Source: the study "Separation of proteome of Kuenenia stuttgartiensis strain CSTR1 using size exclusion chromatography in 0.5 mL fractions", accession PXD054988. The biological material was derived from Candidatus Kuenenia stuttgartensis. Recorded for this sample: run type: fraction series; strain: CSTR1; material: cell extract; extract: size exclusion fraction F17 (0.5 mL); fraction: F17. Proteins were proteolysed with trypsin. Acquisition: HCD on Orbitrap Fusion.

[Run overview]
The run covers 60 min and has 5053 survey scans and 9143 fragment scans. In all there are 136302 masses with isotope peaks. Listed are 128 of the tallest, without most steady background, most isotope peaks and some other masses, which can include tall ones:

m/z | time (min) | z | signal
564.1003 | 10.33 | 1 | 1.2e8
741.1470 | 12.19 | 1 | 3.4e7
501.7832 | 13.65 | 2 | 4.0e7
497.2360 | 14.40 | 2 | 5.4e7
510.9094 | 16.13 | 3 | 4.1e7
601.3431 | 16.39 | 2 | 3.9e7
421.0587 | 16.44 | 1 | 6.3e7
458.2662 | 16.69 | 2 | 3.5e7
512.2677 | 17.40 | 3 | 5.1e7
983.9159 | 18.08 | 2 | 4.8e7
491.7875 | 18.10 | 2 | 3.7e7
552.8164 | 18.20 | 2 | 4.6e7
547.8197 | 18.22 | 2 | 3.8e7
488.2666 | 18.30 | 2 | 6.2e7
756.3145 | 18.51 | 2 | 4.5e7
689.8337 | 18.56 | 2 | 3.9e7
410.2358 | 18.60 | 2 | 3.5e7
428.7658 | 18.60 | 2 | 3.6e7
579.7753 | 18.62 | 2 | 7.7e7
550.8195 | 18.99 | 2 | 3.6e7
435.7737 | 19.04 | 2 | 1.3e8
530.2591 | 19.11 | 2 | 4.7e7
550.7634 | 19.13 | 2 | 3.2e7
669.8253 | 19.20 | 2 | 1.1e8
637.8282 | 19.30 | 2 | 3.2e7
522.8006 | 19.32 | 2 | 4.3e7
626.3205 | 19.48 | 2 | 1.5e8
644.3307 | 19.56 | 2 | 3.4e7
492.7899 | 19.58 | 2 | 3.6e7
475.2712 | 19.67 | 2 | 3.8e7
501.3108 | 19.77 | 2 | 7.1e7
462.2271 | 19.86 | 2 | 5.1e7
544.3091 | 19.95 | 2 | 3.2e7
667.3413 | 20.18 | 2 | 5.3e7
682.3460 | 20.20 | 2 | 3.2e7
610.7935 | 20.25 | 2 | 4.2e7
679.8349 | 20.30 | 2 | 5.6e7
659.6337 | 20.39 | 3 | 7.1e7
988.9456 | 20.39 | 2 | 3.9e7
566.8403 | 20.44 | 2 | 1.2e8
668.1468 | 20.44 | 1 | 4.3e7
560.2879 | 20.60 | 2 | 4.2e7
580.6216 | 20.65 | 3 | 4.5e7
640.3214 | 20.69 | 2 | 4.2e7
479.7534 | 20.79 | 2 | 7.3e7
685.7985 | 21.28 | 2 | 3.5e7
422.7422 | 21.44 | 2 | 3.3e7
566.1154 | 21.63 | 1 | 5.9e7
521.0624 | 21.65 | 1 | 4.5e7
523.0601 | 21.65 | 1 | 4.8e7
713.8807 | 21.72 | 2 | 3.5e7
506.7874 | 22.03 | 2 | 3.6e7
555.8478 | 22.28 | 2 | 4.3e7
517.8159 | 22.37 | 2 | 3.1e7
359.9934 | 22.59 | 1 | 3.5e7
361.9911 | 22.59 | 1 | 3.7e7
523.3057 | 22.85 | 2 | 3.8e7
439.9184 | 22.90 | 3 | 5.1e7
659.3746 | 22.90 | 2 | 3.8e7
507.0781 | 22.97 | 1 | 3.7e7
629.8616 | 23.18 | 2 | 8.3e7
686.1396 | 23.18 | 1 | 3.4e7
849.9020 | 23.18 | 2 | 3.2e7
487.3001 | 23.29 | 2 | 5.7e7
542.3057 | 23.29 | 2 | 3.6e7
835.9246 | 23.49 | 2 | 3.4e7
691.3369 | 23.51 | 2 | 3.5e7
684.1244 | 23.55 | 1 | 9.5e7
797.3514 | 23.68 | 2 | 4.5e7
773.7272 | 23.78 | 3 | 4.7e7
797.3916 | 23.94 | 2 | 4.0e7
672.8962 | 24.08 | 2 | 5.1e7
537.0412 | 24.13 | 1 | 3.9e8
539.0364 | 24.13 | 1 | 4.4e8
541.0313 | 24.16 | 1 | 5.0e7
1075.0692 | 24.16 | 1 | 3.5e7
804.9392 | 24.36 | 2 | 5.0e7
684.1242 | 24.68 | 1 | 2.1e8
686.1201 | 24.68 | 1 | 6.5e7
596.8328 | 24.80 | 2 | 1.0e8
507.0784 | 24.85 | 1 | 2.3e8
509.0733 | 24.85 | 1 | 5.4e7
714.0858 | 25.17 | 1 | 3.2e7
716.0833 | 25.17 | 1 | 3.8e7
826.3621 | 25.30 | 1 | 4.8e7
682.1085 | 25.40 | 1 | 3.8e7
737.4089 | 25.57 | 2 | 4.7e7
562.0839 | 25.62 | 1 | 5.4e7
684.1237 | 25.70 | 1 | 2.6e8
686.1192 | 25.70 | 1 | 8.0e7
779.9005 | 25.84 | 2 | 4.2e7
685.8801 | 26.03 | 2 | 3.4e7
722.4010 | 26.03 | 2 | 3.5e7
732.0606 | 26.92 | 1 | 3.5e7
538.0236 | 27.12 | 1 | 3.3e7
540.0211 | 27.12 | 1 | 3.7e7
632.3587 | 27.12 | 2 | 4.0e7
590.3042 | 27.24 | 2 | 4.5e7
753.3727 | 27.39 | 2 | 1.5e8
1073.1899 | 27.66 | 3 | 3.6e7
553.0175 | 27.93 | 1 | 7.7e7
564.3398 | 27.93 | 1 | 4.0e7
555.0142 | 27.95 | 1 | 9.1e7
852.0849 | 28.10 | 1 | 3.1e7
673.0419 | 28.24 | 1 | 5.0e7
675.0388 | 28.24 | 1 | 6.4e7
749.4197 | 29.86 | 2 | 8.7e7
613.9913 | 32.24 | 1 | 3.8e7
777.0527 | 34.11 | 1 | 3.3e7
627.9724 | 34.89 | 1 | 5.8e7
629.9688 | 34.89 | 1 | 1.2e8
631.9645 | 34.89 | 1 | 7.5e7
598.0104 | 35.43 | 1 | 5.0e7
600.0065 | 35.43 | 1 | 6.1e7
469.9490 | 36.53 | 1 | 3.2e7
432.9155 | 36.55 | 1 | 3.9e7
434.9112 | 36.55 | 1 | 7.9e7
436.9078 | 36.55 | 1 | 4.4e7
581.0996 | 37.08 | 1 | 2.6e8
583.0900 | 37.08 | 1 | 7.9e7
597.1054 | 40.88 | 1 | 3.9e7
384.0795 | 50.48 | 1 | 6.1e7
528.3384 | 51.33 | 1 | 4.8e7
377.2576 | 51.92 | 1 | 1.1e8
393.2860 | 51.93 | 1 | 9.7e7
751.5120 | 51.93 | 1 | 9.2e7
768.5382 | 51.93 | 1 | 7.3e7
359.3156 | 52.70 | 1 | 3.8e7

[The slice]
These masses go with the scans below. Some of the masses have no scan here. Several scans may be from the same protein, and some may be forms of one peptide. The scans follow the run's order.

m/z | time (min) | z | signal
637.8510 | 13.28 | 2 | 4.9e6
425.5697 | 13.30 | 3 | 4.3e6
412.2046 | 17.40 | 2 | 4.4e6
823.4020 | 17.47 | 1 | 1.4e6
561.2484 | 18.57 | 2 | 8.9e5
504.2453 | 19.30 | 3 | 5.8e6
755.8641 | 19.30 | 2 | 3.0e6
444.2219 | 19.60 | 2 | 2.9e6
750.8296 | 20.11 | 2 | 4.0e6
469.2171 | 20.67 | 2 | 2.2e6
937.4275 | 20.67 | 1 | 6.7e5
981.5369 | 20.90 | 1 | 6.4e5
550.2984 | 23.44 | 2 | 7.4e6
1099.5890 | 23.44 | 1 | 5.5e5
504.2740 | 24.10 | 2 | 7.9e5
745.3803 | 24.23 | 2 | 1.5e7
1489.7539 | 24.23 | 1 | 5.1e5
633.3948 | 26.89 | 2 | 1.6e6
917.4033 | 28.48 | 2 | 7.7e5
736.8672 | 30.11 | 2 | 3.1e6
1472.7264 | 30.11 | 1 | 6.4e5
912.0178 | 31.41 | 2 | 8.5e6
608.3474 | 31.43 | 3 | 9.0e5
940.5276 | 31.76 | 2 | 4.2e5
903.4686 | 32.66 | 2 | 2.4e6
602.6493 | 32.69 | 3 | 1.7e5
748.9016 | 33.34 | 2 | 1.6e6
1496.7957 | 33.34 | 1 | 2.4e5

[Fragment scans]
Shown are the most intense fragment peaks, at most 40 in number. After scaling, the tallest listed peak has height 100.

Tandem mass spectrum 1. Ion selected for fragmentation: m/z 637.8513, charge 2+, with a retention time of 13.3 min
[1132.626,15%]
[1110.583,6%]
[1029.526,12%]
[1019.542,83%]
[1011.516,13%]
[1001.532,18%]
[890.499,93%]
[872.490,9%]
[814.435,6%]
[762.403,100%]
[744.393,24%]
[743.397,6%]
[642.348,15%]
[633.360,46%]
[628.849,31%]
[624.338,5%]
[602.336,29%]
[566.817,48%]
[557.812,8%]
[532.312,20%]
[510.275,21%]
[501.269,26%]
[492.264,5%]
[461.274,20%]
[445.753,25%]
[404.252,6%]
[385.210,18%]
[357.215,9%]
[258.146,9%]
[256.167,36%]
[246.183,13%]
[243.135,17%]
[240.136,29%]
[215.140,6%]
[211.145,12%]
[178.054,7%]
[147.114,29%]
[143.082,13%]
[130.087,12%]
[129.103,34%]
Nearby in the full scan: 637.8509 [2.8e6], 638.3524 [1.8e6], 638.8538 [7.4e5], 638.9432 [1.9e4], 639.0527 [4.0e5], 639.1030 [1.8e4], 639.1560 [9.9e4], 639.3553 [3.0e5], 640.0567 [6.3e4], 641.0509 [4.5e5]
Peptide: AAIEKETAGGTVK, very high
Annotated peaks:
[1132.626,15%] "y11"
[1110.583,6%] "b12-H2O"
[1029.526,12%] "b11"
[1019.542,83%] "y10"
[1011.516,13%] "b11-H2O"
[1001.532,18%] "y10-H2O"
[890.499,93%] "y9"
[872.490,9%] "y9-H2O"
[814.435,6%] "b8"
[762.403,100%] "y8"
[744.393,24%] "y8-H2O"
[743.397,6%] "b7"
[642.348,15%] "b6"
[633.360,46%] "y7"
[628.849,31%] "prec-H2O²⁺"
[624.338,5%] "b6-H2O"
[602.336,29%] "y12²⁺"
[566.817,48%] "y11²⁺"
[557.812,8%] "y11-H2O²⁺"
[532.312,20%] "y6"
[510.275,21%] "y10²⁺"
[501.269,26%] "y10-H2O²⁺"
[492.264,5%] "unknown"
[461.274,20%] "y5"
[445.753,25%] "y9²⁺"
[404.252,6%] "y4"
[385.210,18%] "b4"
[357.215,9%] "a4"
[258.146,9%] "y6-NH3²⁺"
[256.167,36%] "b3"
[246.183,13%] "y2"
[243.135,17%] "internal IE"
[240.136,29%] "unknown"
[215.140,6%] "internal IE-CO"
[211.145,12%] "unknown"
[178.054,7%] "unknown"
[147.114,29%] "y1"
[143.082,13%] "b2"
[130.087,12%] "y1-NH3"
[129.103,34%] "y1-H2O"

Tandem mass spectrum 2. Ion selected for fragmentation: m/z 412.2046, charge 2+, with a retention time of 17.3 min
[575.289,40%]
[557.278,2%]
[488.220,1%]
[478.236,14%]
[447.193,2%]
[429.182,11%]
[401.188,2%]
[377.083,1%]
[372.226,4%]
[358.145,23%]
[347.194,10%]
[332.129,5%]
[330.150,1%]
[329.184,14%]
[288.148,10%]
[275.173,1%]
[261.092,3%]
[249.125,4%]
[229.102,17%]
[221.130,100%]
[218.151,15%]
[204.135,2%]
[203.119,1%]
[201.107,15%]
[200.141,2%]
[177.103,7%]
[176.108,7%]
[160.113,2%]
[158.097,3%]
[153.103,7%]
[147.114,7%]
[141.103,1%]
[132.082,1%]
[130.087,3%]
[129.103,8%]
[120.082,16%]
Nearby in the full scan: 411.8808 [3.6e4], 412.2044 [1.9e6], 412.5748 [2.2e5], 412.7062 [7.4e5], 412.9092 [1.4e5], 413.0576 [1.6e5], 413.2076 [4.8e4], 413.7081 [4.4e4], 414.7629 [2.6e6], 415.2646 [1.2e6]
Peptide: TFPMEAK, very high
Annotated peaks:
[575.289,40%] "y5"
[557.278,2%] "y5-H2O"
[488.220,1%] "unknown"
[478.236,14%] "y4"
[447.193,2%] "unknown"
[429.182,11%] "internal PMEA"
[401.188,2%] "unknown"
[377.083,1%] "unknown"
[372.226,4%] "unknown"
[358.145,23%] "internal PME"
[347.194,10%] "y3"
[332.129,5%] "internal MEA"
[330.150,1%] "unknown"
[329.184,14%] "y3-H2O"
[288.148,10%] "y5²⁺"
[275.173,1%] "unknown"
[261.092,3%] "internal ME"
[249.125,4%] "b2"
[229.102,17%] "internal PM"
[221.130,100%] "a2"
[218.151,15%] "y2"
[204.135,2%] "unknown"
[203.119,1%] "unknown"
[201.107,15%] "internal PM-CO"
[200.141,2%] "y2-H2O"
[177.103,7%] "unknown"
[176.108,7%] "unknown"
[160.113,2%] "unknown"
[158.097,3%] "unknown"
[153.103,7%] "unknown"
[147.114,7%] "y1"
[141.103,1%] "unknown"
[132.082,1%] "unknown"
[130.087,3%] "y1-NH3"
[129.103,8%] "y1-H2O"
[120.082,16%] "immonium F"

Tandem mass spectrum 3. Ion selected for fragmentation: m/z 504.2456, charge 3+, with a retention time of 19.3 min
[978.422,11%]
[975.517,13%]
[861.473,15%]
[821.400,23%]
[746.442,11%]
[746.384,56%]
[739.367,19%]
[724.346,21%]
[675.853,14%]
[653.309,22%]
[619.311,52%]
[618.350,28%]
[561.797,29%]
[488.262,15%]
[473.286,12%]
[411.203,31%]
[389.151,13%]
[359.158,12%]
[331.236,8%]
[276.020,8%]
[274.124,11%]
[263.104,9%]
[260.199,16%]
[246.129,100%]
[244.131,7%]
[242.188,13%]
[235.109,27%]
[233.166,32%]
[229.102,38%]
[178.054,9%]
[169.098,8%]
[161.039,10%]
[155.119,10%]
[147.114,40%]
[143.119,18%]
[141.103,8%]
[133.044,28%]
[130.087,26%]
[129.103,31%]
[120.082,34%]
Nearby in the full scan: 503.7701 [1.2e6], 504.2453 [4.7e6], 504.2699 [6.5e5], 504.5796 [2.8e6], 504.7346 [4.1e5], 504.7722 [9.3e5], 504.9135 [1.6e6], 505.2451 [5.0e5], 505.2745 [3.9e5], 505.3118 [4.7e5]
Peptide: C(+57.02)LDFNDKDTAAIK, very high
Annotated peaks:
[978.422,11%] "unknown"
[975.517,13%] "y9"
[861.473,15%] "y8"
[821.400,23%] "unknown"
[746.442,11%] "y7"
[746.384,56%] "unknown"
[739.367,19%] "unknown"
[724.346,21%] "unknown"
[675.853,14%] "y12²⁺"
[653.309,22%] "unknown"
[619.311,52%] "y11²⁺"
[618.350,28%] "y6"
[561.797,29%] "y10²⁺"
[488.262,15%] "y9²⁺"
[473.286,12%] "unknown"
[411.203,31%] "unknown"
[389.151,13%] "b3"
[359.158,12%] "internal DKD"
[331.236,8%] "y3"
[276.020,8%] "unknown"
[274.124,11%] "b2"
[263.104,9%] "internal DF"
[260.199,16%] "y2"
[246.129,100%] "a2"
[244.131,7%] "internal DK"
[242.188,13%] "y2-H2O"
[235.109,27%] "internal DF-CO"
[233.166,32%] "unknown"
[229.102,38%] "unknown"
[178.054,9%] "unknown"
[169.098,8%] "unknown"
[161.039,10%] "unknown"
[155.119,10%] "unknown"
[147.114,40%] "y1"
[143.119,18%] "unknown"
[141.103,8%] "unknown"
[133.044,28%] "a1"
[130.087,26%] "y1-NH3"
[129.103,31%] "y1-H2O"
[120.082,34%] "immonium F"

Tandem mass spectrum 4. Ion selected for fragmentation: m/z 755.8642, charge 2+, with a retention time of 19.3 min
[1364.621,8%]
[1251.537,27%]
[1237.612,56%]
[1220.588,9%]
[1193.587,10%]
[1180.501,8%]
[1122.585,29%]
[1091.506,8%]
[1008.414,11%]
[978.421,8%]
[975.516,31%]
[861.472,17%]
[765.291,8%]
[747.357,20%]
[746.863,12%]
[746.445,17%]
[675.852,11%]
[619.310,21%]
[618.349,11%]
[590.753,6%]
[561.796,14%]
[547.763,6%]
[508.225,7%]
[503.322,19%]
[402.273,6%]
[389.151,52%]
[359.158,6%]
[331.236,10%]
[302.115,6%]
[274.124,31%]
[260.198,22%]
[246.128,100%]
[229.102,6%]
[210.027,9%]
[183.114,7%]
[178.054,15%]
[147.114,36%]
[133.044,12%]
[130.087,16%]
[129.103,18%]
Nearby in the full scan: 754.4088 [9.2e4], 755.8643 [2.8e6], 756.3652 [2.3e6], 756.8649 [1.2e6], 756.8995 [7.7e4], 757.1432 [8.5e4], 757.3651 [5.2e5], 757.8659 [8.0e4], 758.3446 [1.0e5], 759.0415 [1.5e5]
The same neutral mass as scan 3, in a different charge state and at about the same time. Recurring here: scan 3's y3, y6, y7, y8, y9, y10²⁺, y11²⁺ and y12²⁺.
Peptide: C(+57.02)LDFNDKDTAAIK, very high
Annotated peaks:
[1364.621,8%] "b12"
[1251.537,27%] "b11"
[1237.612,56%] "y11"
[1220.588,9%] "y11-NH3"
[1193.587,10%] "unknown"
[1180.501,8%] "b10"
[1122.585,29%] "y10"
[1091.506,8%] "unknown"
[1008.414,11%] "b8"
[978.421,8%] "unknown"
[975.516,31%] "y9"
[861.472,17%] "y8"
[765.291,8%] "b6"
[747.357,20%] "prec-NH3²⁺"
[746.863,12%] "prec-H2O²⁺"
[746.445,17%] "y7"
[675.852,11%] "y12²⁺"
[619.310,21%] "y11²⁺"
[618.349,11%] "y6"
[590.753,6%] "b10²⁺"
[561.796,14%] "y10²⁺"
[547.763,6%] "unknown"
[508.225,7%] "unknown"
[503.322,19%] "y5"
[402.273,6%] "y4"
[389.151,52%] "b3"
[359.158,6%] "internal DKD"
[331.236,10%] "y3"
[302.115,6%] "unknown"
[274.124,31%] "b2"
[260.198,22%] "y2"
[246.128,100%] "a2"
[229.102,6%] "unknown"
[210.027,9%] "unknown"
[183.114,7%] "unknown"
[178.054,15%] "unknown"
[147.114,36%] "y1"
[133.044,12%] "a1"
[130.087,16%] "y1-NH3"
[129.103,18%] "y1-H2O"

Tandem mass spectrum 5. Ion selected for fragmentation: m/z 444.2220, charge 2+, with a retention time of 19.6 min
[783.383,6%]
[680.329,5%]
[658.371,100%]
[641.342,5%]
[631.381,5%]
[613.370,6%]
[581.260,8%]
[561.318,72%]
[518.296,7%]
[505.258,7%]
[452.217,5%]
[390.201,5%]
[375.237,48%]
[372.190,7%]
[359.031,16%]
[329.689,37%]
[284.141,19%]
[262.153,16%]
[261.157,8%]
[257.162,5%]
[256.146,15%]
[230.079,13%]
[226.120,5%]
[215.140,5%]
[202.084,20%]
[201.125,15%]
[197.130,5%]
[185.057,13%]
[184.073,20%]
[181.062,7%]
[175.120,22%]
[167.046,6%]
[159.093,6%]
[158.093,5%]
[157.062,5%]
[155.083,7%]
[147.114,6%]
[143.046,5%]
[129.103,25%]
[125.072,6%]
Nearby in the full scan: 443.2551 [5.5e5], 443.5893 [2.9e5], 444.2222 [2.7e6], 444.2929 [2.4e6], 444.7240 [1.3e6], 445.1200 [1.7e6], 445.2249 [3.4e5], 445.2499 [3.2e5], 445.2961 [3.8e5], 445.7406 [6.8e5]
Peptide: NDPWLSR, very high
Annotated peaks:
[783.383,6%] "unknown"
[680.329,5%] "unknown"
[658.371,100%] "y5"
[641.342,5%] "y5-NH3"
[631.381,5%] "unknown"
[613.370,6%] "unknown"
[581.260,8%] "unknown"
[561.318,72%] "y4"
[518.296,7%] "unknown"
[505.258,7%] "unknown"
[452.217,5%] "unknown"
[390.201,5%] "unknown"
[375.237,48%] "y3"
[372.190,7%] "unknown"
[359.031,16%] "unknown"
[329.689,37%] "y5²⁺"
[284.141,19%] "internal PW"
[262.153,16%] "y2"
[261.157,8%] "unknown"
[257.162,5%] "unknown"
[256.146,15%] "internal PW-CO"
[230.079,13%] "b2"
[226.120,5%] "unknown"
[215.140,5%] "unknown"
[202.084,20%] "a2"
[201.125,15%] "internal LS"
[197.130,5%] "unknown"
[185.057,13%] "unknown"
[184.073,20%] "unknown"
[181.062,7%] "unknown"
[175.120,22%] "y1"
[167.046,6%] "unknown"
[159.093,6%] "immonium W"
[158.093,5%] "y1-NH3"
[157.062,5%] "unknown"
[155.083,7%] "unknown"
[147.114,6%] "unknown"
[143.046,5%] "unknown"
[129.103,25%] "unknown"
[125.072,6%] "unknown"

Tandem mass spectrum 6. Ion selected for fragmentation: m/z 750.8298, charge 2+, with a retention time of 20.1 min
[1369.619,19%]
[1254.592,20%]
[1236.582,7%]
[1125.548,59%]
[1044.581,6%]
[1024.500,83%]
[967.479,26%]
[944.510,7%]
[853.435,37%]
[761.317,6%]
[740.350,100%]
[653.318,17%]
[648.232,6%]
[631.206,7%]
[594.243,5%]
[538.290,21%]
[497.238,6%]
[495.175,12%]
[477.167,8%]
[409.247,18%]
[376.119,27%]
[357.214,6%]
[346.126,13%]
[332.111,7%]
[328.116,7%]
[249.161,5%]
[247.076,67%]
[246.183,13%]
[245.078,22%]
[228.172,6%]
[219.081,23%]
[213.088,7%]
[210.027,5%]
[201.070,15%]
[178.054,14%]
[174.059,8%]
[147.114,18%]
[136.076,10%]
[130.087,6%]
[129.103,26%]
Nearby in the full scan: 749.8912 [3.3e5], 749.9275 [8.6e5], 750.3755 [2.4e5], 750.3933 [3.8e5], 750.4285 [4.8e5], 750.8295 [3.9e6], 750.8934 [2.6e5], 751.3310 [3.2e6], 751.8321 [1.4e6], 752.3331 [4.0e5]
Peptide: MDETGNISDEYVK, very high
Annotated peaks:
[1369.619,19%] "y12"
[1254.592,20%] "y11"
[1236.582,7%] "y11-H2O"
[1125.548,59%] "y10"
[1044.581,6%] "unknown"
[1024.500,83%] "y9"
[967.479,26%] "y8"
[944.510,7%] "unknown"
[853.435,37%] "y7"
[761.317,6%] "b7"
[740.350,100%] "y6"
[653.318,17%] "y5"
[648.232,6%] "b6"
[631.206,7%] "b6-NH3"
[594.243,5%] "unknown"
[538.290,21%] "y4"
[497.238,6%] "unknown"
[495.175,12%] "internal SDEY"
[477.167,8%] "b4"
[409.247,18%] "y3"
[376.119,27%] "b3"
[357.214,6%] "unknown"
[346.126,13%] "internal DET"
[332.111,7%] "internal SDE"
[328.116,7%] "internal DET-H2O"
[249.161,5%] "unknown"
[247.076,67%] "b2"
[246.183,13%] "y2"
[245.078,22%] "internal DE"
[228.172,6%] "y2-H2O"
[219.081,23%] "a2"
[213.088,7%] "unknown"
[210.027,5%] "unknown"
[201.070,15%] "unknown"
[178.054,14%] "unknown"
[174.059,8%] "unknown"
[147.114,18%] "y1"
[136.076,10%] "immonium Y"
[130.087,6%] "y1-NH3"
[129.103,26%] "y1-H2O"

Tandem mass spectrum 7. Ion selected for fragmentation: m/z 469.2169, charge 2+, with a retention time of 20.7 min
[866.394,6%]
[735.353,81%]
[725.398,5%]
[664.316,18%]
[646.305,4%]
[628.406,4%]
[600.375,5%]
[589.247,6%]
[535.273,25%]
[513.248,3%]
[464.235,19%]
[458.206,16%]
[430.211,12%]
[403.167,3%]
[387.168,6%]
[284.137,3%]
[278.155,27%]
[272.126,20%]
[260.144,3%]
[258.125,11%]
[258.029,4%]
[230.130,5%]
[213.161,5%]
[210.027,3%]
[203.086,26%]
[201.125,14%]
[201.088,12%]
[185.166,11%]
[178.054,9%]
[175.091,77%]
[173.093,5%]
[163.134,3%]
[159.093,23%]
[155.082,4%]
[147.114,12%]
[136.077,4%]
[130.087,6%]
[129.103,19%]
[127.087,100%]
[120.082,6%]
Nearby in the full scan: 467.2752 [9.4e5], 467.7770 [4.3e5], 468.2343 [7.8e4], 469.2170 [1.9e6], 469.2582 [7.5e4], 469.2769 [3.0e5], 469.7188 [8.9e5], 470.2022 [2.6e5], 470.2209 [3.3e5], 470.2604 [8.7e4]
Peptide: AMAEAWMK, very high
Annotated peaks:
[866.394,6%] "y7"
[735.353,81%] "y6"
[725.398,5%] "unknown"
[664.316,18%] "y5"
[646.305,4%] "y5-H2O"
[628.406,4%] "unknown"
[600.375,5%] "unknown"
[589.247,6%] "unknown"
[535.273,25%] "y4"
[513.248,3%] "unknown"
[464.235,19%] "y3"
[458.206,16%] "internal AEAW"
[430.211,12%] "unknown"
[403.167,3%] "b4"
[387.168,6%] "internal EAW"
[284.137,3%] "unknown"
[278.155,27%] "y2"
[272.126,20%] "internal AEA"
[260.144,3%] "y2-H2O"
[258.125,11%] "internal AW"
[258.029,4%] "unknown"
[230.130,5%] "internal AW-CO"
[213.161,5%] "unknown"
[210.027,3%] "unknown"
[203.086,26%] "b2"
[201.125,14%] "unknown"
[201.088,12%] "internal AE"
[185.166,11%] "unknown"
[178.054,9%] "unknown"
[175.091,77%] "a2"
[173.093,5%] "internal AE-CO"
[163.134,3%] "unknown"
[159.093,23%] "immonium W"
[155.082,4%] "unknown"
[147.114,12%] "y1"
[136.077,4%] "unknown"
[130.087,6%] "y1-NH3"
[129.103,19%] "y1-H2O"
[127.087,100%] "unknown"
[120.082,6%] "unknown"

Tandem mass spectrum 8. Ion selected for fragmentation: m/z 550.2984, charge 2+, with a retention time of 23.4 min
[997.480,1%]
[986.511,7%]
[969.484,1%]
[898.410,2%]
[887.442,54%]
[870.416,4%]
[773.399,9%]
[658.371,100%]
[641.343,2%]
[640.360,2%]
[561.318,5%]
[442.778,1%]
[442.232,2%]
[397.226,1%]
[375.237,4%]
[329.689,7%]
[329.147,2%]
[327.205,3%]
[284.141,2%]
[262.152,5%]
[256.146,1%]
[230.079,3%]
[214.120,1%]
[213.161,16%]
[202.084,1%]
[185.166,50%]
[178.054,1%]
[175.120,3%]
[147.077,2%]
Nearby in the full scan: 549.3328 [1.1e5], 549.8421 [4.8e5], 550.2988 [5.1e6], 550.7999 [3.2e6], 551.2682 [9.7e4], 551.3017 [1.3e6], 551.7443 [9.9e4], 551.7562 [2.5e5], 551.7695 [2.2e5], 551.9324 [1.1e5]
Against scan 5, this peptide measures about 212.15 Da heavier. The peaks in common include that scan's y1, y2, y3, y4, y5 and y5²⁺. Moved by the same mass: that scan's b2 to 442.232 (b4 here).
Peptide: LVNDPWLSR, very high
Annotated peaks:
[997.480,1%] "unknown"
[986.511,7%] "y8"
[969.484,1%] "y8-NH3"
[898.410,2%] "unknown"
[887.442,54%] "y7"
[870.416,4%] "y7-NH3"
[773.399,9%] "y6"
[658.371,100%] "y5"
[641.343,2%] "y5-NH3"
[640.360,2%] "y5-H2O"
[561.318,5%] "y4"
[442.778,1%] "unknown"
[442.232,2%] "b4"
[397.226,1%] "internal PWL"
[375.237,4%] "y3"
[329.689,7%] "y5²⁺"
[329.147,2%] "internal VND"
[327.205,3%] "b3"
[284.141,2%] "internal PW"
[262.152,5%] "y2"
[256.146,1%] "internal PW-CO"
[230.079,3%] "internal ND"
[214.120,1%] "internal VN"
[213.161,16%] "b2"
[202.084,1%] "internal ND-CO"
[185.166,50%] "a2"
[178.054,1%] "unknown"
[175.120,3%] "y1"
[147.077,2%] "unknown"

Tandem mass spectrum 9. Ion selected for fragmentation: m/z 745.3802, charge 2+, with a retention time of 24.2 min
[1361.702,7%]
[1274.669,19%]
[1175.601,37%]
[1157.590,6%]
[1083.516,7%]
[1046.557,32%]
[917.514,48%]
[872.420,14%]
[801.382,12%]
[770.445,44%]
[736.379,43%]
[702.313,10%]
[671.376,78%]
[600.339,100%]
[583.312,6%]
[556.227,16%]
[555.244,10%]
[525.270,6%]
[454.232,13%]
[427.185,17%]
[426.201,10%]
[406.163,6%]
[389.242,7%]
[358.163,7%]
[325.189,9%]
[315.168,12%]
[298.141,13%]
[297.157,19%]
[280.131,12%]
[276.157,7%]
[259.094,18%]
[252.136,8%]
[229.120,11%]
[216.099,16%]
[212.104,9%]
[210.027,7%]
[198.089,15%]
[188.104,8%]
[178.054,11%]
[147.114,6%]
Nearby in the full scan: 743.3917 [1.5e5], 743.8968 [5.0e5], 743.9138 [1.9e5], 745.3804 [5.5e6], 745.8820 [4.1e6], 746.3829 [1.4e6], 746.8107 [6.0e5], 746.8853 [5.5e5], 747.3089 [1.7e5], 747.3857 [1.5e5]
Peptide: QSVEEFVAPNLEK, very high
Annotated peaks:
[1361.702,7%] "y12"
[1274.669,19%] "y11"
[1175.601,37%] "y10"
[1157.590,6%] "y10-H2O"
[1083.516,7%] "b10-H2O"
[1046.557,32%] "y9"
[917.514,48%] "y8"
[872.420,14%] "b8-H2O"
[801.382,12%] "b7-H2O"
[770.445,44%] "y7"
[736.379,43%] "prec-H2O²⁺"
[702.313,10%] "b6-H2O"
[671.376,78%] "y6"
[600.339,100%] "y5"
[583.312,6%] "y5-NH3"
[556.227,16%] "b5-NH3"
[555.244,10%] "b5-H2O"
[525.270,6%] "unknown"
[454.232,13%] "internal PNLE"
[427.185,17%] "b4-NH3"
[426.201,10%] "b4-H2O"
[406.163,6%] "internal EEF"
[389.242,7%] "y3"
[358.163,7%] "internal VEE"
[325.189,9%] "internal PNL"
[315.168,12%] "b3"
[298.141,13%] "b3-NH3"
[297.157,19%] "b3-H2O"
[280.131,12%] "unknown"
[276.157,7%] "y2"
[259.094,18%] "internal EE"
[252.136,8%] "unknown"
[229.120,11%] "internal VE"
[216.099,16%] "b2"
[212.104,9%] "internal PN"
[210.027,7%] "unknown"
[198.089,15%] "b2-H2O"
[188.104,8%] "a2"
[178.054,11%] "unknown"
[147.114,6%] "y1"

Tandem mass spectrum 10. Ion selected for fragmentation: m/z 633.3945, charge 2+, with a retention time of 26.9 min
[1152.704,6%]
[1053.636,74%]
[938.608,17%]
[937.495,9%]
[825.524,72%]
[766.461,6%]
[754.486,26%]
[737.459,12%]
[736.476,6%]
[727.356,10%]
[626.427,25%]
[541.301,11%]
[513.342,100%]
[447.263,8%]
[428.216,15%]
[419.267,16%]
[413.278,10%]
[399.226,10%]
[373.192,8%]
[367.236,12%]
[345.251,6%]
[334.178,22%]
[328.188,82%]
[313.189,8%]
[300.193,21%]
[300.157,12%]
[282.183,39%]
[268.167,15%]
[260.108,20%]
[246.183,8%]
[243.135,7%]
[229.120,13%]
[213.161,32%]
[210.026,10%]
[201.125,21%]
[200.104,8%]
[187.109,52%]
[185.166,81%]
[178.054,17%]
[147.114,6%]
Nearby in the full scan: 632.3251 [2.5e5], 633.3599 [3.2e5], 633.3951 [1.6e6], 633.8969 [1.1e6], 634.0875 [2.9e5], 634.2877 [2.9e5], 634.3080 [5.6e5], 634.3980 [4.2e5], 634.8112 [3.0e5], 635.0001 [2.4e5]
Peptide: IVDIAQIPAVVK, very high
Annotated peaks:
[1152.704,6%] "y11"
[1053.636,74%] "y10"
[938.608,17%] "y9"
[937.495,9%] "unknown"
[825.524,72%] "y8"
[766.461,6%] "unknown"
[754.486,26%] "y7"
[737.459,12%] "y7-NH3"
[736.476,6%] "unknown"
[727.356,10%] "unknown"
[626.427,25%] "y6"
[541.301,11%] "unknown"
[513.342,100%] "y5"
[447.263,8%] "unknown"
[428.216,15%] "internal DIAQ"
[419.267,16%] "unknown"
[413.278,10%] "unknown"
[399.226,10%] "internal VDIA"
[373.192,8%] "unknown"
[367.236,12%] "internal PAVV"
[345.251,6%] "y3"
[334.178,22%] "unknown"
[328.188,82%] "b3"
[313.189,8%] "internal IAQ"
[300.193,21%] "a3"
[300.157,12%] "internal DIA"
[282.183,39%] "internal IPA"
[268.167,15%] "internal PAV"
[260.108,20%] "unknown"
[246.183,8%] "y2"
[243.135,7%] "unknown"
[229.120,13%] "internal DI"
[213.161,32%] "b2"
[210.026,10%] "unknown"
[201.125,21%] "internal DI-CO"
[200.104,8%] "internal AQ"
[187.109,52%] "unknown"
[185.166,81%] "a2"
[178.054,17%] "unknown"
[147.114,6%] "y1"

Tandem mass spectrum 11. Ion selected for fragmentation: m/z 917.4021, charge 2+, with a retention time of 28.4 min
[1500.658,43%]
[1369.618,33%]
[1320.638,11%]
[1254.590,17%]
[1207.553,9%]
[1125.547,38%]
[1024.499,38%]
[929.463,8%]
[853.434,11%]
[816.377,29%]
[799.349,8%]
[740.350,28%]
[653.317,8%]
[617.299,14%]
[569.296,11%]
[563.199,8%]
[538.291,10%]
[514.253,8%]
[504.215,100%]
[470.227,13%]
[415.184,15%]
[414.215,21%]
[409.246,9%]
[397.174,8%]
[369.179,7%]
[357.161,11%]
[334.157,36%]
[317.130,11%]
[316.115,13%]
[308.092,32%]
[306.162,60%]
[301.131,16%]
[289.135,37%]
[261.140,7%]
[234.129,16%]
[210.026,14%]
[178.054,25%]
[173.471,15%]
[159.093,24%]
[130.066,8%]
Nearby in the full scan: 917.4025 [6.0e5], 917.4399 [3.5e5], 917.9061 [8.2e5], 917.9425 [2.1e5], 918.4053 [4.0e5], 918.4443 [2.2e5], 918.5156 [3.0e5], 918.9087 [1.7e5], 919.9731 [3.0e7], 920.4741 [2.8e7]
Relative to scan 6, this peptide measures about 333.14 Da heavier. Recurring here: that scan's y4, y5, y6, y7, y9, y10, y11 and y12.
Peptide: WFMDETGNISDEYVK, very high
Annotated peaks:
[1500.658,43%] "y13"
[1369.618,33%] "y12"
[1320.638,11%] "unknown"
[1254.590,17%] "y11"
[1207.553,9%] "unknown"
[1125.547,38%] "y10"
[1024.499,38%] "y9"
[929.463,8%] "unknown"
[853.434,11%] "y7"
[816.377,29%] "unknown"
[799.349,8%] "unknown"
[740.350,28%] "y6"
[653.317,8%] "y5"
[617.299,14%] "unknown"
[569.296,11%] "unknown"
[563.199,8%] "unknown"
[538.291,10%] "y4"
[514.253,8%] "unknown"
[504.215,100%] "unknown"
[470.227,13%] "unknown"
[415.184,15%] "unknown"
[414.215,21%] "unknown"
[409.246,9%] "y3"
[397.174,8%] "unknown"
[369.179,7%] "unknown"
[357.161,11%] "unknown"
[334.157,36%] "b2"
[317.130,11%] "unknown"
[316.115,13%] "unknown"
[308.092,32%] "unknown"
[306.162,60%] "a2"
[301.131,16%] "unknown"
[289.135,37%] "unknown"
[261.140,7%] "unknown"
[234.129,16%] "unknown"
[210.026,14%] "unknown"
[178.054,25%] "unknown"
[173.471,15%] "unknown"
[159.093,24%] "immonium W"
[130.066,8%] "unknown"

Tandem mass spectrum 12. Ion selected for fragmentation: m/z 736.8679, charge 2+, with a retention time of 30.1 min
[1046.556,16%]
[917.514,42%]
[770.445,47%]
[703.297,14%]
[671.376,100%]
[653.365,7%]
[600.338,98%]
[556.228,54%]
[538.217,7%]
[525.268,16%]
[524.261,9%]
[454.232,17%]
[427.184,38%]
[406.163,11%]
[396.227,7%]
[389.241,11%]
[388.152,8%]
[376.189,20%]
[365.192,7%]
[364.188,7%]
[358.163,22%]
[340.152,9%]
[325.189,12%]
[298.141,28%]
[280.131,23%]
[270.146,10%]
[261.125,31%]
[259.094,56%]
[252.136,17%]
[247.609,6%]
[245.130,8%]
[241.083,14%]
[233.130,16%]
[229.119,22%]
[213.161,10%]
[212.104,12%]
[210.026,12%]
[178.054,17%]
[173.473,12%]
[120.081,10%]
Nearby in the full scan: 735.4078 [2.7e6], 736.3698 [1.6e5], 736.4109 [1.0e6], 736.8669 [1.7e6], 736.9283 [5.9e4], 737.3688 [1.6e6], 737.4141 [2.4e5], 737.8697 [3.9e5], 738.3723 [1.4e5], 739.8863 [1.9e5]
Compared with scan 9, this peptide measures about 17.02 Da lighter. Recurring here: scan 9's y3, y5, y6, y7, y8 and y9. Shifted by that mass: that scan's b3 to 298.141.
Peptide: (-17.03)-QSVEEFVAPNLEK, very high
Annotated peaks:
[1046.556,16%] "y9"
[917.514,42%] "y8"
[770.445,47%] "y7"
[703.297,14%] "b6"
[671.376,100%] "y6"
[653.365,7%] "y6-H2O"
[600.338,98%] "y5"
[556.228,54%] "b5"
[538.217,7%] "b5-H2O"
[525.268,16%] "unknown"
[524.261,9%] "unknown"
[454.232,17%] "internal PNLE"
[427.184,38%] "b4"
[406.163,11%] "internal EEF"
[396.227,7%] "internal APNL"
[389.241,11%] "y3"
[388.152,8%] "internal EEF-H2O"
[376.189,20%] "internal EFV"
[365.192,7%] "unknown"
[364.188,7%] "unknown"
[358.163,22%] "internal VEE"
[340.152,9%] "internal VEE-H2O"
[325.189,12%] "internal PNL"
[298.141,28%] "b3"
[280.131,23%] "b3-H2O"
[270.146,10%] "a3"
[261.125,31%] "unknown"
[259.094,56%] "internal EE"
[252.136,17%] "unknown"
[247.609,6%] "unknown"
[245.130,8%] "unknown"
[241.083,14%] "internal EE-H2O"
[233.130,16%] "unknown"
[229.119,22%] "internal VE"
[213.161,10%] "unknown"
[212.104,12%] "internal PN"
[210.026,12%] "unknown"
[178.054,17%] "unknown"
[173.473,12%] "unknown"
[120.081,10%] "immonium F"

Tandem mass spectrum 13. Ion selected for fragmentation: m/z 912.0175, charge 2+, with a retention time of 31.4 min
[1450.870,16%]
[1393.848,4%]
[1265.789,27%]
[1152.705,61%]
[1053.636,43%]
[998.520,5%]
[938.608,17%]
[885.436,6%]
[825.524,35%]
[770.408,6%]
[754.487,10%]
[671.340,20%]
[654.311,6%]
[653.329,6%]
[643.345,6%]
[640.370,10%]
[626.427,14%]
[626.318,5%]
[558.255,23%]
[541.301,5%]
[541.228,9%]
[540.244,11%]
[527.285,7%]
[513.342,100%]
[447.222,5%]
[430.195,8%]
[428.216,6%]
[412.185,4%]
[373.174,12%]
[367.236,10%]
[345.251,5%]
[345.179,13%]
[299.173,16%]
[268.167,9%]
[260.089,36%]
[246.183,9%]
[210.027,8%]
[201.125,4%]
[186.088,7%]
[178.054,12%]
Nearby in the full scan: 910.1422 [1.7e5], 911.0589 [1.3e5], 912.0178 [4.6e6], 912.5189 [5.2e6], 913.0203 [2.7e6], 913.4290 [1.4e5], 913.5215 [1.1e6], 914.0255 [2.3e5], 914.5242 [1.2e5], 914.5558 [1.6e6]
Relative to scan 10, the neutral mass is about 557.25 Da heavier. Shared peaks include that scan's y3, y5, y6, y7, y8, y9, y10 and y11. Moved by the same mass: scan 10's b2 to 770.408 (b8 here), b3 to 885.436 (b9 here).
Peptide: SGDIGQIVDIAQIPAVVK, very high
Annotated peaks:
[1450.870,16%] "y14"
[1393.848,4%] "y13"
[1265.789,27%] "y12"
[1152.705,61%] "y11"
[1053.636,43%] "y10"
[998.520,5%] "b10"
[938.608,17%] "y9"
[885.436,6%] "b9"
[825.524,35%] "y8"
[770.408,6%] "b8"
[754.487,10%] "y7"
[671.340,20%] "b7"
[654.311,6%] "b7-NH3"
[653.329,6%] "b7-H2O"
[643.345,6%] "a7"
[640.370,10%] "unknown"
[626.427,14%] "y6"
[626.318,5%] "unknown"
[558.255,23%] "b6"
[541.301,5%] "unknown"
[541.228,9%] "b6-NH3"
[540.244,11%] "b6-H2O"
[527.285,7%] "unknown"
[513.342,100%] "y5"
[447.222,5%] "unknown"
[430.195,8%] "b5"
[428.216,6%] "internal DIAQ"
[412.185,4%] "b5-H2O"
[373.174,12%] "b4"
[367.236,10%] "internal PAVV"
[345.251,5%] "y3"
[345.179,13%] "a4"
[299.173,16%] "internal IGQ"
[268.167,9%] "internal PAV"
[260.089,36%] "b3"
[246.183,9%] "y2"
[210.027,8%] "unknown"
[201.125,4%] "unknown"
[186.088,7%] "internal GQ"
[178.054,12%] "unknown"

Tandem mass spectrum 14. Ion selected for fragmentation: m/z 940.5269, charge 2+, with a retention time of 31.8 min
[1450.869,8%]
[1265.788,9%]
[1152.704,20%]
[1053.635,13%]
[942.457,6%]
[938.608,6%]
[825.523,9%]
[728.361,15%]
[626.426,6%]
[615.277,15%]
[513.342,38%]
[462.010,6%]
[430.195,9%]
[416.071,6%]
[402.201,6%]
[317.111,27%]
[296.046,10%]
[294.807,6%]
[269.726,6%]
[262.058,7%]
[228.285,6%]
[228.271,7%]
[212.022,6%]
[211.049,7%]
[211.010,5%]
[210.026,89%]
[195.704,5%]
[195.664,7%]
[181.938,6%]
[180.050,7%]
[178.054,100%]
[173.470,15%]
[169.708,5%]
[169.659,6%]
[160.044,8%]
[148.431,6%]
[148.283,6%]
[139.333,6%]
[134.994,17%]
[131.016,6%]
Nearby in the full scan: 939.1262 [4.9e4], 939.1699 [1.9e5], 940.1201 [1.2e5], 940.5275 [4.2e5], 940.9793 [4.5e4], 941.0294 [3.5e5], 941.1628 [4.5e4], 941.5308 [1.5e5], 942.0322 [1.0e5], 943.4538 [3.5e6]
Against scan 13, the neutral mass is about 57.02 Da heavier. Shared peaks include that scan's y5, y6, y8, y9, y10, y11, y12 and y14. Moved by the same mass: scan 13's b3 to 317.111, b4 to 430.195, b6 to 615.277, b7 to 728.361, b9 to 942.457.
Peptide: (+57.02)-SGDIGQIVDIAQIPAVVK, moderate
Annotated peaks:
[1450.869,8%] "y14"
[1265.788,9%] "y12"
[1152.704,20%] "y11"
[1053.635,13%] "y10"
[942.457,6%] "b9"
[938.608,6%] "y9"
[825.523,9%] "y8"
[728.361,15%] "b7"
[626.426,6%] "y6"
[615.277,15%] "b6"
[513.342,38%] "y5"
[462.010,6%] "unknown"
[430.195,9%] "b4"
[416.071,6%] "unknown"
[402.201,6%] "a4"
[317.111,27%] "b3"
[296.046,10%] "unknown"
[294.807,6%] "unknown"
[269.726,6%] "unknown"
[262.058,7%] "unknown"
[228.285,6%] "unknown"
[228.271,7%] "unknown"
[212.022,6%] "unknown"
[211.049,7%] "unknown"
[211.010,5%] "unknown"
[210.026,89%] "unknown"
[195.704,5%] "unknown"
[195.664,7%] "unknown"
[181.938,6%] "unknown"
[180.050,7%] "unknown"
[178.054,100%] "unknown"
[173.470,15%] "unknown"
[169.708,5%] "unknown"
[169.659,6%] "unknown"
[160.044,8%] "unknown"
[148.431,6%] "unknown"
[148.283,6%] "unknown"
[139.333,6%] "unknown"
[134.994,17%] "unknown"
[131.016,6%] "unknown"

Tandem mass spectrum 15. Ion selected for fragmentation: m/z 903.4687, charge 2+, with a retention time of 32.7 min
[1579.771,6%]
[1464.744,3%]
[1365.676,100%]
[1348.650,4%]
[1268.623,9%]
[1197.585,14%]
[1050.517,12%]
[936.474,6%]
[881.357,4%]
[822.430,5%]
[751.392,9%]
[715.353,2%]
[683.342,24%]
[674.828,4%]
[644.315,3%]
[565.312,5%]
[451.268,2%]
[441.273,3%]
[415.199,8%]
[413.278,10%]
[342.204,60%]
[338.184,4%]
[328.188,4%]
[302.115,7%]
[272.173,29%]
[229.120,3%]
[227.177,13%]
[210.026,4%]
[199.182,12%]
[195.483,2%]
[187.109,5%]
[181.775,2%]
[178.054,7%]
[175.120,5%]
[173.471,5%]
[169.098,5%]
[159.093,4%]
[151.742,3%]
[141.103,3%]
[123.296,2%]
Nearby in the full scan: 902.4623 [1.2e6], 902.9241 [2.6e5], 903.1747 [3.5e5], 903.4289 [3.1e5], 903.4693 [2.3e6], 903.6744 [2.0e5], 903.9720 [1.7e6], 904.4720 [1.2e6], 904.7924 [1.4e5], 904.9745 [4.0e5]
Peptide: ILDVPAFNNAWNIYR, very high
Annotated peaks:
[1579.771,6%] "y13"
[1464.744,3%] "y12"
[1365.676,100%] "y11"
[1348.650,4%] "y11-NH3"
[1268.623,9%] "y10"
[1197.585,14%] "y9"
[1050.517,12%] "y8"
[936.474,6%] "y7"
[881.357,4%] "unknown"
[822.430,5%] "y6"
[751.392,9%] "y5"
[715.353,2%] "unknown"
[683.342,24%] "y11²⁺"
[674.828,4%] "y11-NH3²⁺"
[644.315,3%] "unknown"
[565.312,5%] "y4"
[451.268,2%] "y3"
[441.273,3%] "b4"
[415.199,8%] "unknown"
[413.278,10%] "a4"
[342.204,60%] "b3"
[338.184,4%] "y2"
[328.188,4%] "internal LDV"
[302.115,7%] "unknown"
[272.173,29%] "unknown"
[229.120,3%] "internal LD"
[227.177,13%] "b2"
[210.026,4%] "unknown"
[199.182,12%] "a2"
[195.483,2%] "unknown"
[187.109,5%] "unknown"
[181.775,2%] "unknown"
[178.054,7%] "unknown"
[175.120,5%] "y1"
[173.471,5%] "unknown"
[169.098,5%] "internal PA"
[159.093,4%] "immonium W"
[151.742,3%] "unknown"
[141.103,3%] "internal PA-CO"
[123.296,2%] "unknown"

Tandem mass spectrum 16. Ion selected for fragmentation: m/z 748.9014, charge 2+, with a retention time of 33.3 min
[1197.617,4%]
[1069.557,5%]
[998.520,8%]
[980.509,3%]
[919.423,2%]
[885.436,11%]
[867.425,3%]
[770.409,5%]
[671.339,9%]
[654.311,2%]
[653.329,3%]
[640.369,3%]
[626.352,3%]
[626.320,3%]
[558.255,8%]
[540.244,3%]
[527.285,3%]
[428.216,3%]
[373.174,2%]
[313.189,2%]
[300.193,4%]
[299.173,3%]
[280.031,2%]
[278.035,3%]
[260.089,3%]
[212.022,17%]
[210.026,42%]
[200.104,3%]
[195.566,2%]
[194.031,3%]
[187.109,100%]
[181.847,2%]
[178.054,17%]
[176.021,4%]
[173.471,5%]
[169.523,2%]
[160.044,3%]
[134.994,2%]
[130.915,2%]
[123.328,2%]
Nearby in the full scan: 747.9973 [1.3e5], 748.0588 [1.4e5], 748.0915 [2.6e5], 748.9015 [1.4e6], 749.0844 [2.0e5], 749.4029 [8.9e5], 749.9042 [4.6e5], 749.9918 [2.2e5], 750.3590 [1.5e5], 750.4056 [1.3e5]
Compared with scan 13, the neutral mass is about 326.23 Da lighter. The peaks in common include that scan's b3, b4, b6, b7, b8, b9 and b10. Moved by the same mass: scan 13's y5 to 187.109 (y2 here), y6 to 300.193 (y3 here).
Peptide: SGDIGQIVDIAQIPA, very high
Annotated peaks:
[1197.617,4%] "b12"
[1069.557,5%] "b11"
[998.520,8%] "b10"
[980.509,3%] "b10-H2O"
[919.423,2%] "unknown"
[885.436,11%] "b9"
[867.425,3%] "b9-H2O"
[770.409,5%] "b8"
[671.339,9%] "b7"
[654.311,2%] "b7-NH3"
[653.329,3%] "b7-H2O"
[640.369,3%] "unknown"
[626.352,3%] "unknown"
[626.320,3%] "unknown"
[558.255,8%] "b6"
[540.244,3%] "b6-H2O"
[527.285,3%] "unknown"
[428.216,3%] "internal DIAQ"
[373.174,2%] "b4"
[313.189,2%] "internal IAQ"
[300.193,4%] "y3"
[299.173,3%] "internal IGQ"
[280.031,2%] "unknown"
[278.035,3%] "unknown"
[260.089,3%] "b3"
[212.022,17%] "unknown"
[210.026,42%] "unknown"
[200.104,3%] "internal AQ"
[195.566,2%] "unknown"
[194.031,3%] "unknown"
[187.109,100%] "y2"
[181.847,2%] "unknown"
[178.054,17%] "unknown"
[176.021,4%] "unknown"
[173.471,5%] "unknown"
[169.523,2%] "unknown"
[160.044,3%] "unknown"
[134.994,2%] "unknown"
[130.915,2%] "unknown"
[123.328,2%] "unknown"

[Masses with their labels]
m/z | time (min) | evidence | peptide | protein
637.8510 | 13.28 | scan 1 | AAIEKETAGGTVK | Putative beta-lactamase-inhibitor-like PepSY-like domain-containing protein (Q1PYA3)
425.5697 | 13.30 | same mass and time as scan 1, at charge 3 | AAIEKETAGGTVK | Putative beta-lactamase-inhibitor-like PepSY-like domain-containing protein (Q1PYA3)
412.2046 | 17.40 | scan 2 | TFPMEAK | Globin-sensor domain-containing protein (Q1PXZ5)
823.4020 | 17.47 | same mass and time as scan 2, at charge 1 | TFPMEAK | Globin-sensor domain-containing protein (Q1PXZ5)
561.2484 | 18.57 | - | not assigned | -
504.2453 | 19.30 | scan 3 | C(+57.02)LDFNDKDTAAIK | Globin-sensor domain-containing protein (Q1PXZ5)
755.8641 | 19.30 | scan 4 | C(+57.02)LDFNDKDTAAIK | Globin-sensor domain-containing protein (Q1PXZ5)
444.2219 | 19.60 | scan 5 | NDPWLSR | Globin-sensor domain-containing protein (Q1PXZ5)
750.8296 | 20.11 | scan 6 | MDETGNISDEYVK | Globin-sensor domain-containing protein (Q1PXZ5)
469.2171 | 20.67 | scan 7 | AMAEAWMK | Globin-sensor domain-containing protein (Q1PXZ5)
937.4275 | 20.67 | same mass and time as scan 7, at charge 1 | AMAEAWMK | Globin-sensor domain-containing protein (Q1PXZ5)
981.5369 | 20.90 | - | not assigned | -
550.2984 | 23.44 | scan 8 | LVNDPWLSR | Globin-sensor domain-containing protein (Q1PXZ5)
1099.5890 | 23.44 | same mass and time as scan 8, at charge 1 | LVNDPWLSR | Globin-sensor domain-containing protein (Q1PXZ5)
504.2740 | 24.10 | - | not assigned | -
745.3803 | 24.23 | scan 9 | QSVEEFVAPNLEK | Globin-sensor domain-containing protein (Q1PXZ5)
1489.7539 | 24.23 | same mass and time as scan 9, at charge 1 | QSVEEFVAPNLEK | Globin-sensor domain-containing protein (Q1PXZ5)
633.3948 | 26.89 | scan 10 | IVDIAQIPAVVK | Putative beta-lactamase-inhibitor-like PepSY-like domain-containing protein (Q1PYA3)
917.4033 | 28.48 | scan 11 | WFMDETGNISDEYVK | Globin-sensor domain-containing protein (Q1PXZ5)
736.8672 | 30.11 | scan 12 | (-17.03)-QSVEEFVAPNLEK | Globin-sensor domain-containing protein (Q1PXZ5)
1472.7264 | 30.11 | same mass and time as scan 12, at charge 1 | (-17.03)-QSVEEFVAPNLEK | Globin-sensor domain-containing protein (Q1PXZ5)
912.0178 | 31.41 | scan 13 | SGDIGQIVDIAQIPAVVK | Putative beta-lactamase-inhibitor-like PepSY-like domain-containing protein (Q1PYA3)
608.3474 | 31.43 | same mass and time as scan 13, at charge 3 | SGDIGQIVDIAQIPAVVK | Putative beta-lactamase-inhibitor-like PepSY-like domain-containing protein (Q1PYA3)
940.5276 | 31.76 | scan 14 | (+57.02)-SGDIGQIVDIAQIPAVVK (uncertain) | Putative beta-lactamase-inhibitor-like PepSY-like domain-containing protein (Q1PYA3), if the peptide is right
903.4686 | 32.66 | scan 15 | ILDVPAFNNAWNIYR | Globin-sensor domain-containing protein (Q1PXZ5)
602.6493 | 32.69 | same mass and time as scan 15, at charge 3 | ILDVPAFNNAWNIYR | Globin-sensor domain-containing protein (Q1PXZ5)
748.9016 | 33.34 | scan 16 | SGDIGQIVDIAQIPA | Putative beta-lactamase-inhibitor-like PepSY-like domain-containing protein (Q1PYA3)
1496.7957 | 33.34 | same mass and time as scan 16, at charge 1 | SGDIGQIVDIAQIPA | Putative beta-lactamase-inhibitor-like PepSY-like domain-containing protein (Q1PYA3)

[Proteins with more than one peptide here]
- Scans 1, 10, 13 and 16: 4 peptides of Putative beta-lactamase-inhibitor-like PepSY-like domain-containing protein (KsCSTR_11970, Q1PYA3, Kuenenia stuttgartiensis). These scans cover residues 40-70 of its 300 residues. Scan 14 may belong here too.
- Scans 2, 3, 4, 5, 6, 7, 8, 9, 11, 12 and 15: 9 peptides of Globin-sensor domain-containing protein (KsCSTR_03340, Q1PXZ5, Kuenenia stuttgartiensis). These scans cover residues 4-18, 29-43, 59-84 and 94-117 of its 219 residues.